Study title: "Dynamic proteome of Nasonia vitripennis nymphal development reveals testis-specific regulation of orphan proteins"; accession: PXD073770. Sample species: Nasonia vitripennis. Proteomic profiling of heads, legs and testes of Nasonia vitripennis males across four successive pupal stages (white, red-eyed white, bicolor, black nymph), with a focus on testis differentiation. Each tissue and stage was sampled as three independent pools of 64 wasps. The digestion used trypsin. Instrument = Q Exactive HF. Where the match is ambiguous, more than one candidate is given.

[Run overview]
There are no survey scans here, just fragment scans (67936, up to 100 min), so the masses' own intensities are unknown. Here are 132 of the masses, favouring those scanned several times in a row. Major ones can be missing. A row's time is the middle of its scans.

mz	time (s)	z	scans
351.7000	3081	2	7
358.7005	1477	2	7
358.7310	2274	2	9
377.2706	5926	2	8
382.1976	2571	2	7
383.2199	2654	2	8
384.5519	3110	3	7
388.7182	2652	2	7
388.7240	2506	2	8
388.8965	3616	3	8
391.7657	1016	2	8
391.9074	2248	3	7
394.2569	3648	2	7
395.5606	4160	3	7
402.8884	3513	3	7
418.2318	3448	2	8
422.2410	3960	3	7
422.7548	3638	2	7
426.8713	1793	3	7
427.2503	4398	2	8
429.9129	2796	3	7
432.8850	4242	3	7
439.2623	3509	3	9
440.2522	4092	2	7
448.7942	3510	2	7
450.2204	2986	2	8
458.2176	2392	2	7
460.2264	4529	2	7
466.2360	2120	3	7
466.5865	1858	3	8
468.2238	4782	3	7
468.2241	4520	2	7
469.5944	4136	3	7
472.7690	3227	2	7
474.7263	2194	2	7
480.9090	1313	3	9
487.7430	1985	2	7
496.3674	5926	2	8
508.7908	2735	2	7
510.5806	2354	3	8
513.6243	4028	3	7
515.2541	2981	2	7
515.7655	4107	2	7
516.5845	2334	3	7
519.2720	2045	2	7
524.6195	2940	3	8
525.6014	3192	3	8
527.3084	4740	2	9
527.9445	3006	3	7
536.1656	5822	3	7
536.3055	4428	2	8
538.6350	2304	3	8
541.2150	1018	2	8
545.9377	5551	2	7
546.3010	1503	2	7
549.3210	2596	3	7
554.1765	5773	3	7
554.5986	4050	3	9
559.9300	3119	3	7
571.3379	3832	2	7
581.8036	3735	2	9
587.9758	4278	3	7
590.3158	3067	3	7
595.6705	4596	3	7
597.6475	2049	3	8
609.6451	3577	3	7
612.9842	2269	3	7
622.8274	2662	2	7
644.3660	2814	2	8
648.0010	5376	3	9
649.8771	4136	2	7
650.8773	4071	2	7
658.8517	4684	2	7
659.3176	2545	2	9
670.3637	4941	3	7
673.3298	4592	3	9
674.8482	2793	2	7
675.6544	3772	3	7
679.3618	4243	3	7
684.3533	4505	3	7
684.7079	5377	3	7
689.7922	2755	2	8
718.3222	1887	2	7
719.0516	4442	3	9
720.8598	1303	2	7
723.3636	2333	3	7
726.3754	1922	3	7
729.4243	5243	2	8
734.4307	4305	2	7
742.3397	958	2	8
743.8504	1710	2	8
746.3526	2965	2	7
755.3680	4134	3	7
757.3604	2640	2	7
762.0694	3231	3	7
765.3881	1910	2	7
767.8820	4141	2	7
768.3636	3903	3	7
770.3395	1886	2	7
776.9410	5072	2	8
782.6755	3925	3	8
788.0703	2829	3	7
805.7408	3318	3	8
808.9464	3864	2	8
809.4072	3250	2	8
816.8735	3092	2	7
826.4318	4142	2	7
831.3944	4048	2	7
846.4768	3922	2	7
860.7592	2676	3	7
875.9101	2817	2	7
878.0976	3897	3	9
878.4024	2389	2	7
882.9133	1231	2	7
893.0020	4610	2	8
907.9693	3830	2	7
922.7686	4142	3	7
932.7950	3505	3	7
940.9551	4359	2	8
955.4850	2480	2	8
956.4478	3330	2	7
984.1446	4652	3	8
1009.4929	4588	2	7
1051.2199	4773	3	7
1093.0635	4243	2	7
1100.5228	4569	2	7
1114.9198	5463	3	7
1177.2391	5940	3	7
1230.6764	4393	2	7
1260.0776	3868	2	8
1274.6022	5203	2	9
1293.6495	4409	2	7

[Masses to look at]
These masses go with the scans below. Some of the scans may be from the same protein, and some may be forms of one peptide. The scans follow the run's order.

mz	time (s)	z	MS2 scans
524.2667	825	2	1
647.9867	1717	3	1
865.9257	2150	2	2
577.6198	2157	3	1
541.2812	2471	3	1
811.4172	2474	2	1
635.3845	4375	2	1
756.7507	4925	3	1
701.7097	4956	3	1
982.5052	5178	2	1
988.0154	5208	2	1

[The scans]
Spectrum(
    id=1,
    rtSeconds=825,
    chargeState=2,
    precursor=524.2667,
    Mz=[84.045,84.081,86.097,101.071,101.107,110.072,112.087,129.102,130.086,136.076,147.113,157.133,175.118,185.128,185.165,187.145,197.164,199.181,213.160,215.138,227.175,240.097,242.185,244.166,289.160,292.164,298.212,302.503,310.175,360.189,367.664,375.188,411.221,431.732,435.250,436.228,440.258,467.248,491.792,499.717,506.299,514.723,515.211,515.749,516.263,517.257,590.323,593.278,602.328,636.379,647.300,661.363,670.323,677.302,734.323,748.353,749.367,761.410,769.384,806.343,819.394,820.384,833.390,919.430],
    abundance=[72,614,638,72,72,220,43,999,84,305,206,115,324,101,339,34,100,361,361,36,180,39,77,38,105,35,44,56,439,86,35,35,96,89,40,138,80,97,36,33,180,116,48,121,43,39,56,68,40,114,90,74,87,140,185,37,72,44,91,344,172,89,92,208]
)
Annotation: 175.118 is y1; 289.160 is y2; 677.302 is y5; 806.343 is y6; 919.430 is y7; 242.185 is b2; 101.107 is a1; 515.749 is prec-NH3^2; 84.045 is E-H2O immonium; 84.081 is K-NH3 immonium; 86.097 is L/I immonium; 101.071 is Q immonium; 112.087 is R-NH3 immonium
Top candidate: KLEMQENR
Confidence: secure, 99%
Source protein: Uncharacterized protein (A0A7M7Q3I8)

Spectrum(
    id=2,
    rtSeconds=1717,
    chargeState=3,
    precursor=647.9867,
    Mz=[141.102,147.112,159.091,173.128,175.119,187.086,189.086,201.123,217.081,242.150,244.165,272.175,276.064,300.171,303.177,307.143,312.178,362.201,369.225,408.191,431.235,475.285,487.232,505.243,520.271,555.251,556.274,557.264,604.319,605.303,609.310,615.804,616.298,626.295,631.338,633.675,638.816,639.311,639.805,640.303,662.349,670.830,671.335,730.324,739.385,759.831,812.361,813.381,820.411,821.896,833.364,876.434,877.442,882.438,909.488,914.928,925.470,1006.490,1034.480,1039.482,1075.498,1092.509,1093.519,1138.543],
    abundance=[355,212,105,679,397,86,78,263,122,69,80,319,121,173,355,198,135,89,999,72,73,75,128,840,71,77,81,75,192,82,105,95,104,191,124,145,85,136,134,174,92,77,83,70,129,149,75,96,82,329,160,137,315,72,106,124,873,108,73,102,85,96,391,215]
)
Annotation: 147.112 is y1; 307.143 is y2; 408.191 is y3; 505.243 is y4; 604.319 is y5; 1075.498 is y9; 670.830 is y11^2; 821.896 is y14^2; 914.928 is y15^2; 300.171 is b2; 487.232 is y4-H2O; 813.381 is y14-NH3^2; 1093.519 is b9-H2O; 272.175 is a2; 159.091 is W immonium; 671.335 is y11^2 M+1
Top candidate: LWSNTHKEDQVVPTC[Carbamidomethyl]K
Confidence: secure, 99%
Source protein: NADP-dependent oxidoreductase domain-containing protein (A0A7M7GH43)
Likely also present: SISEGSAADLSQK/2 at m/z 646.82, with 201.123 is b2; 362.201 is y3; 475.285 is y4; 876.434 is y9; 1092.509 is y11

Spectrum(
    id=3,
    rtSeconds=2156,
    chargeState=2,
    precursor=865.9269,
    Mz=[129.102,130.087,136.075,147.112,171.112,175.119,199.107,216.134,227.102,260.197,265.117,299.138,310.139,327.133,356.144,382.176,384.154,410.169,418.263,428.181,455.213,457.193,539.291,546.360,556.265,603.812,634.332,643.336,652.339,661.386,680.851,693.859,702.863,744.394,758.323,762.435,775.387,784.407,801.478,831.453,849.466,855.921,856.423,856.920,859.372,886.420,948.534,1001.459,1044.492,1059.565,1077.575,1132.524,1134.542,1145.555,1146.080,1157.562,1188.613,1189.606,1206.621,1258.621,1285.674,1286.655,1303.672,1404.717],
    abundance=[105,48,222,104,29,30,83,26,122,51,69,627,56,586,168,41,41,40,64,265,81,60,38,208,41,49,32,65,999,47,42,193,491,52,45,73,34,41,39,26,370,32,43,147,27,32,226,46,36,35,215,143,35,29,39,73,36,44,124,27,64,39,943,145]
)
Annotation: 147.112 is y1; 260.197 is y2; 418.263 is y4; 546.360 is y5; 661.386 is y6; 762.435 is y7; 849.466 is y8; 948.534 is y9; 1077.575 is y10; 539.291 is y10^2; 1206.621 is y11; 603.812 is y11^2; 1303.672 is y12; 652.339 is y12^2; 1404.717 is y13; 702.863 is y13^2; 327.133 is b2; 428.181 is b3; 129.102 is y1-H2O; 130.087 is y1-NH3; 831.453 is y8-H2O; 1059.565 is y10-H2O; 1188.613 is y11-H2O; 1286.655 is y12-NH3; 643.336 is y12-H2O^2; 693.859 is y13-H2O^2; 775.387 is y14-H2O^2; 410.169 is b3-H2O; 299.138 is a2; 856.920 is prec-H2O^2; 171.112 is internal-TP-CO; 199.107 is internal-TP; 227.102 is internal-PE; 265.117 is internal-YT; 356.144 is internal-PEE; 455.213 is internal-PEEV; 457.193 is internal-TPEE; 136.075 is Y immonium; 1189.606 is y11-H2O M+1
Top candidate: YYTPEEVSTDKGTIK
Confidence: secure, 99%
Source protein: Proteasome subunit alpha type (100116414, A0A7M7LJ13)

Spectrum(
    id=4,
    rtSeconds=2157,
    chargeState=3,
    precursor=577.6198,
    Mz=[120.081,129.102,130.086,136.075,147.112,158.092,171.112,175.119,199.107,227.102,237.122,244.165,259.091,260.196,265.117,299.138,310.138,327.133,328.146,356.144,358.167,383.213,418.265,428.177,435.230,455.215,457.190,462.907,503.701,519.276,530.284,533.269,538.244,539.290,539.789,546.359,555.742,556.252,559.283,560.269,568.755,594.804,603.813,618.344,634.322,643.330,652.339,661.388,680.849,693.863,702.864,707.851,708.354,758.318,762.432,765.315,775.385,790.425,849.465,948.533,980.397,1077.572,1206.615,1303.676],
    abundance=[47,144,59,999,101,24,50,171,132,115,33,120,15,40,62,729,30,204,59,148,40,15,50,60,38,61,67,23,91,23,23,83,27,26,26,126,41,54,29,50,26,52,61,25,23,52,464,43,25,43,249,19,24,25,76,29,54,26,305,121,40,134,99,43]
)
Same neutral mass as scan 3, in a different charge state and at about the same time. The peaks in common include that scan's y9, y10, y10^2, y11, y11^2, y12, y12^2 and y13^2.
Annotation: 147.112 is y1; 260.196 is y2; 418.265 is y4; 546.359 is y5; 661.388 is y6; 762.432 is y7; 849.465 is y8; 948.533 is y9; 1077.572 is y10; 539.290 is y10^2; 1206.615 is y11; 603.813 is y11^2; 1303.676 is y12; 652.339 is y12^2; 435.230 is y12^3; 702.864 is y13^2; 327.133 is b2; 428.177 is b3; 129.102 is y1-H2O; 130.086 is y1-NH3; 530.284 is y10-H2O^2; 594.804 is y11-H2O^2; 643.330 is y12-H2O^2; 693.863 is y13-H2O^2; 775.385 is y14-H2O^2; 299.138 is a2; 171.112 is internal-TP-CO; 199.107 is internal-TP; 227.102 is internal-PE; 237.122 is internal-YT-CO; 259.091 is internal-EE; 265.117 is internal-YT; 356.144 is internal-PEE; 455.215 is internal-PEEV; 457.190 is internal-TPEE; 136.075 is Y immonium; 539.789 is y10^2 M+1
Top candidate: YYTPEEVSTDKGTIK
Confidence: secure, 99%
Source protein: Proteasome subunit alpha type (100116414, A0A7M7LJ13)

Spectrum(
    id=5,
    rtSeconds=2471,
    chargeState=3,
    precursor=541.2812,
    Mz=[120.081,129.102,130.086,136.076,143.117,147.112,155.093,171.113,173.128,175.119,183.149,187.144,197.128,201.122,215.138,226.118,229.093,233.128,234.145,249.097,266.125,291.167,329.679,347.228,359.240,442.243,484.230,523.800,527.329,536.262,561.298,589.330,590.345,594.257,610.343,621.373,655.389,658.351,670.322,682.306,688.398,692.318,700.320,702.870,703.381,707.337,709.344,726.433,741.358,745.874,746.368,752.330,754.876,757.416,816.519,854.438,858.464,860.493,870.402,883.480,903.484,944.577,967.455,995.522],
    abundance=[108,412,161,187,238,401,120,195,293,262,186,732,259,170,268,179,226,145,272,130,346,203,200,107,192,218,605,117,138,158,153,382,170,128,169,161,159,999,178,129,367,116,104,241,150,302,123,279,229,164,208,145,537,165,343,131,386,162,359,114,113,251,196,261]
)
Annotation: 175.119 is y1; 359.240 is y3; 561.298 is y5; 658.351 is y6; 329.679 is y6^2; 757.416 is y7; 858.464 is y8; 995.522 is y9; 754.876 is y14^2; 171.113 is b2; 745.874 is y14-H2O^2; 746.368 is b7-H2O; 143.117 is a2
Top candidate: LGDNNLHTVPSDALR
Confidence: secure, 99%
Source protein: Uncharacterized protein (A0A7M7Q3I8)

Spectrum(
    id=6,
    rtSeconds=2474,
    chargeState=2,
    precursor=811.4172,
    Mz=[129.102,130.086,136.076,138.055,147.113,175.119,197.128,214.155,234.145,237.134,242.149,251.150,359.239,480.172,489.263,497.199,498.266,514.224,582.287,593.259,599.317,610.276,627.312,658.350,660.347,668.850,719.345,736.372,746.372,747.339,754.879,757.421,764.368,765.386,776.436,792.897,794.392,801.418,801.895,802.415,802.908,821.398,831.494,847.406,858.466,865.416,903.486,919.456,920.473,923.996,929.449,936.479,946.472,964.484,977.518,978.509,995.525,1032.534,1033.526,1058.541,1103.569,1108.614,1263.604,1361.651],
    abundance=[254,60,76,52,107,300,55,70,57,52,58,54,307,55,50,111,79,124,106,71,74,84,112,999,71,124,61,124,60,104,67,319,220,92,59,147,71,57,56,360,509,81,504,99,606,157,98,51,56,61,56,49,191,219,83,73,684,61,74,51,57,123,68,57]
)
Same neutral mass as scan 5, in a different charge state and at about the same time. The peaks in common include scan 5's y1, y3, y6, y7, y8, y9 and y14^2.
Annotation: 175.119 is y1; 359.239 is y3; 658.350 is y6; 757.421 is y7; 858.466 is y8; 995.525 is y9; 498.266 is y9^2; 1108.614 is y10; 668.850 is y12^2; 754.879 is y14^2; 514.224 is b5; 627.312 is b6; 764.368 is b7; 865.416 is b8; 964.484 is b9; 1263.604 is b12; 977.518 is y9-H2O; 489.263 is y9-H2O^2; 497.199 is b5-NH3; 747.339 is b7-NH3; 847.406 is b8-H2O; 946.472 is b9-H2O; 599.317 is a6; 736.372 is a7; 802.415 is prec-H2O^2; 802.908 is prec-NH3^2; 197.128 is internal-VP; 251.150 is internal-LH
Top candidate: LGDNNLHTVPSDALR
Confidence: secure, 99%
Source protein: Uncharacterized protein (A0A7M7Q3I8)

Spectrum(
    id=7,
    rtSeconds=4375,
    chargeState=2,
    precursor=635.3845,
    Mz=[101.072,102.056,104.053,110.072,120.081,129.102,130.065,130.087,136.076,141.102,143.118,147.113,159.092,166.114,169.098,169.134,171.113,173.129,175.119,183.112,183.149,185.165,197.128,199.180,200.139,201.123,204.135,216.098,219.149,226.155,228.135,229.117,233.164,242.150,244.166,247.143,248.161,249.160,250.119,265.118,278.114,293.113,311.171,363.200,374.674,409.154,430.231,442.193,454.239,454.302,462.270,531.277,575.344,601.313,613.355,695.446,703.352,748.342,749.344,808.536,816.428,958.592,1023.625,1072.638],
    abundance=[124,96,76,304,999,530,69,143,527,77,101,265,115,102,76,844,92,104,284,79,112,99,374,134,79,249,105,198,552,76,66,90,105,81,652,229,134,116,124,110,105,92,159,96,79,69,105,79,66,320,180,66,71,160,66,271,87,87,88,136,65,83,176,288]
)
Annotation: 147.113 is y1; 244.166 is y2; 454.302 is y4; 695.446 is y7; 808.536 is y8; 1023.625 is y10; 247.143 is b2; 129.102 is y1-H2O; 130.087 is y1-NH3; 226.155 is y2-H2O; 219.149 is a2; 242.150 is internal-LGA; 101.072 is Q immonium; 120.081 is F immonium
Top candidate: FVSQLGAIPIPK
Confidence: secure, 99%
Source protein: NADP-dependent oxidoreductase domain-containing protein (A0A7M7GH43)

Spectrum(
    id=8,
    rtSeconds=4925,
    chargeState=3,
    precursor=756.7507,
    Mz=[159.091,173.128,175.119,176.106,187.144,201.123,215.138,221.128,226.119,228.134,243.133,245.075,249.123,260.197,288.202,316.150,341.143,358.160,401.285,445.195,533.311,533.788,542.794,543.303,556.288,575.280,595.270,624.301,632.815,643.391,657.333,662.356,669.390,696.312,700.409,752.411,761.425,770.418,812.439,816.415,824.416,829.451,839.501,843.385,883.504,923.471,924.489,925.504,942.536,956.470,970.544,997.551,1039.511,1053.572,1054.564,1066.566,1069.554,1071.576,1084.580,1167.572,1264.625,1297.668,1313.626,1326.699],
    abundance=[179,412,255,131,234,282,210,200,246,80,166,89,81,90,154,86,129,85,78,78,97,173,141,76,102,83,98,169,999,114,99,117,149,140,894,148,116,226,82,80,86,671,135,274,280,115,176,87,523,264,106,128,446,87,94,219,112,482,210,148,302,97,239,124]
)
Annotation: 175.119 is y1; 288.202 is y2; 401.285 is y3; 643.391 is y5; 700.409 is y6; 829.451 is y7; 942.536 is y8; 1071.576 is y9; 556.288 is b5; 657.333 is b6; 770.418 is b7; 883.504 is b8; 997.551 is b9; 1084.580 is b10; 542.794 is b10^2; 1326.699 is b12; 925.504 is y8-NH3; 1053.572 is y9-H2O; 1054.564 is y9-NH3; 752.411 is b7-H2O; 1066.566 is b10-H2O; 533.788 is b10-H2O^2; 173.128 is internal-SL-CO; 187.144 is internal-LT-CO; 201.123 is internal-SL; 215.138 is internal-LT; 228.134 is internal-LN; 243.133 is internal-LE
Top candidate: AFSHLTLLNSLELEGNQIIR
Confidence: secure, 99%
Source protein: Uncharacterized protein (A0A7M7Q3I8)

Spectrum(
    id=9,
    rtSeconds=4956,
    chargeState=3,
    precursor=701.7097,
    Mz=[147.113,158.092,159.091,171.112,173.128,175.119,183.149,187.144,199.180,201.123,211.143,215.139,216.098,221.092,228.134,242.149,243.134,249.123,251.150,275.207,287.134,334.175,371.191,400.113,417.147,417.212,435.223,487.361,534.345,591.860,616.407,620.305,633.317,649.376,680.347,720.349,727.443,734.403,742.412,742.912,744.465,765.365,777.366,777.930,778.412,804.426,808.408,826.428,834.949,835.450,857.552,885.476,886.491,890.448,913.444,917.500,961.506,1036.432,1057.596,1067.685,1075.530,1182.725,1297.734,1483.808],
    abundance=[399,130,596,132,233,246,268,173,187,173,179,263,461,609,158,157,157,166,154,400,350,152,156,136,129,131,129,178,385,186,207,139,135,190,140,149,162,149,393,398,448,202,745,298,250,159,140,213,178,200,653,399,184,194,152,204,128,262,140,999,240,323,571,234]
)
Annotation: 147.113 is y1; 275.207 is y2; 487.361 is y4; 616.407 is y5; 744.465 is y6; 857.552 is y7; 1067.685 is y9; 534.345 is y9^2; 1182.725 is y10; 591.860 is y10^2; 1297.734 is y11; 649.376 is y11^2; 1483.808 is y12; 742.412 is y12^2; 777.930 is y13^2; 834.949 is y14^2; 885.476 is y15^2; 221.092 is b2; 334.175 is b3; 435.223 is b4; 620.305 is b6; 1036.432 is b9; 727.443 is y6-NH3; 826.428 is y14-NH3^2; 417.212 is b4-H2O; 171.112 is internal-GI; 183.149 is internal-PI-CO; 187.144 is internal-IT-CO; 211.143 is internal-PI; 215.139 is internal-IT; 216.098 is internal-TN; 242.149 is internal-IQ; 243.134 is internal-EL; 287.134 is internal-TNA; 371.191 is internal-IQE; 159.091 is W immonium; 742.912 is y12^2 M+1; 835.450 is y14^2 M+1
Top candidate: YGITNAWDDPIIQELVKK
Confidence: secure, 99%
Source protein: NADP-dependent oxidoreductase domain-containing protein (A0A7M7GH43)

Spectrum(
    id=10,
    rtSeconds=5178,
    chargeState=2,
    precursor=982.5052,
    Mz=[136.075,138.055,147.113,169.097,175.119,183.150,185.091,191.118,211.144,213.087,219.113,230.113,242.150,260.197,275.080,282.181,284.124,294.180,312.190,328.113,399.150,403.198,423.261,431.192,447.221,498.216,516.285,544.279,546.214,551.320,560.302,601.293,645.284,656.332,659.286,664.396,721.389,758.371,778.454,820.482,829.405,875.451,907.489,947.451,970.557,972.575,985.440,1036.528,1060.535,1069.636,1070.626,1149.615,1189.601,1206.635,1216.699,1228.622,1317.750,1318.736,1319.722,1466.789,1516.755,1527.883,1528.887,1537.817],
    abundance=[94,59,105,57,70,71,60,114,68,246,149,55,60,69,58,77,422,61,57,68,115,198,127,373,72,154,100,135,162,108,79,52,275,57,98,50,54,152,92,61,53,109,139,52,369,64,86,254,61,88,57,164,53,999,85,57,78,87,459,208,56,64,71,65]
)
Annotation: 147.113 is y1; 260.197 is y2; 423.261 is y3; 551.320 is y4; 664.396 is y5; 778.454 is y6; 907.489 is y7; 1036.528 is y8; 1149.615 is y9; 1206.635 is y10; 1319.722 is y11; 1466.789 is y12; 1537.817 is y13; 875.451 is y15^2; 498.216 is b5; 645.284 is b6; 758.371 is b7; 1189.601 is y10-NH3; 185.091 is internal-DP-CO; 191.118 is internal-AF-CO; 213.087 is internal-DP; 219.113 is internal-AF; 242.150 is internal-LQ; 284.124 is internal-PDA; 328.113 is internal-DPD; 399.150 is internal-DPDA; 431.192 is internal-PDAF; 447.221 is internal-DAFI; 544.279 is internal-PDAFI; 601.293 is internal-PDAFIG; 136.075 is Y immonium
Top candidate: VDPDAFIGLEENLQYLK
Confidence: secure, 99%
Source protein: Uncharacterized protein (A0A7M7Q3I8)

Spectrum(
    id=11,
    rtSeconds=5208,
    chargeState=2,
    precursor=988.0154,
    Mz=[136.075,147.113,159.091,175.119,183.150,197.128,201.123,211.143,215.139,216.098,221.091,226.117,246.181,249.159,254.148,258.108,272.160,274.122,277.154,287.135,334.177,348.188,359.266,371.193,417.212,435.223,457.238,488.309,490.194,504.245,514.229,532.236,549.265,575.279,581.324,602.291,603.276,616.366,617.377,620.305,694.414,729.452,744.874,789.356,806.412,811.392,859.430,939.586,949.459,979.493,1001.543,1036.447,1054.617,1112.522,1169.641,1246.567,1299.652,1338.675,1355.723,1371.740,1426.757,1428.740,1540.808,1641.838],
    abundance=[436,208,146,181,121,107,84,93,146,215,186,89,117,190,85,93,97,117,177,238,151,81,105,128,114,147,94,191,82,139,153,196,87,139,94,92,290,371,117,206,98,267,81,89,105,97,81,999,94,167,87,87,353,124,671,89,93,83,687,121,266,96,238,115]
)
Relative to scan 9, the neutral mass is about 128.09 Da lighter. Recurring here: scan 9's b2, b3, b4, b6, b9 and y1. Shifted by that mass: that scan's y4 to 359.266 (y3 here), y5 to 488.309 (y4 here), y6 to 616.366 (y5 here), y7 to 729.452 (y6 here), y9 to 939.586 (y8 here).
Annotation: 147.113 is y1; 246.181 is y2; 359.266 is y3; 488.309 is y4; 616.366 is y5; 729.452 is y6; 939.586 is y8; 1054.617 is y9; 1169.641 is y10; 1355.723 is y11; 1426.757 is y12; 1540.808 is y13; 1641.838 is y14; 221.091 is b2; 334.177 is b3; 435.223 is b4; 549.265 is b5; 620.305 is b6; 1036.447 is b9; 1246.567 is b11; 1338.675 is y11-NH3; 417.212 is b4-H2O; 532.236 is b5-NH3; 602.291 is b6-H2O; 603.276 is b6-NH3; 789.356 is b7-NH3; 979.493 is prec-NH3^2; 183.150 is internal-PI-CO; 197.128 is internal-IT-H2O; 211.143 is internal-PI; 215.139 is internal-IT; 216.098 is internal-TN; 254.148 is internal-GIT-H2O; 258.108 is internal-QE; 272.160 is internal-GIT; 287.135 is internal-TNA; 371.193 is internal-IQE; 694.414 is internal-PIIQEL; 136.075 is Y immonium; 159.091 is W immonium
Top candidate: YGITNAWDDPIIQELVK
Confidence: secure, 99%
Source protein: NADP-dependent oxidoreductase domain-containing protein (A0A7M7GH43)

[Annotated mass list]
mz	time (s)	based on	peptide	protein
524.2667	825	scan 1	KLEMQENR	Uncharacterized protein (A0A7M7Q3I8)
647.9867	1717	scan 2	LWSNTHKEDQVVPTC[Carbamidomethyl]K	NADP-dependent oxidoreductase domain-containing protein (A0A7M7GH43)
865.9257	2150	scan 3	YYTPEEVSTDKGTIK	Proteasome subunit alpha type (A0A7M7LJ13)
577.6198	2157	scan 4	YYTPEEVSTDKGTIK	Proteasome subunit alpha type (A0A7M7LJ13)
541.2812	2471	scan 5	LGDNNLHTVPSDALR	Uncharacterized protein (A0A7M7Q3I8)
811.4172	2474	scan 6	LGDNNLHTVPSDALR	Uncharacterized protein (A0A7M7Q3I8)
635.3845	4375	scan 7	FVSQLGAIPIPK	NADP-dependent oxidoreductase domain-containing protein (A0A7M7GH43)
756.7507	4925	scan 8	AFSHLTLLNSLELEGNQIIR	Uncharacterized protein (A0A7M7Q3I8)
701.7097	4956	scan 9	YGITNAWDDPIIQELVKK	NADP-dependent oxidoreductase domain-containing protein (A0A7M7GH43)
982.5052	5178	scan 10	VDPDAFIGLEENLQYLK	Uncharacterized protein (A0A7M7Q3I8)
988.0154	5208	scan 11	YGITNAWDDPIIQELVK	NADP-dependent oxidoreductase domain-containing protein (A0A7M7GH43)

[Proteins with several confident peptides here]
- Scans 1, 5, 6, 8 and 10: 4 peptides of Uncharacterized protein (A0A7M7Q3I8). These scans cover residues 225-232 and 264-315 of its 531 residues.
- Scans 2, 7, 9 and 11: 4 peptides of NADP-dependent oxidoreductase domain-containing protein (A0A7M7GH43). These scans cover residues 80-95, 219-236 and 248-259 of its 312 residues.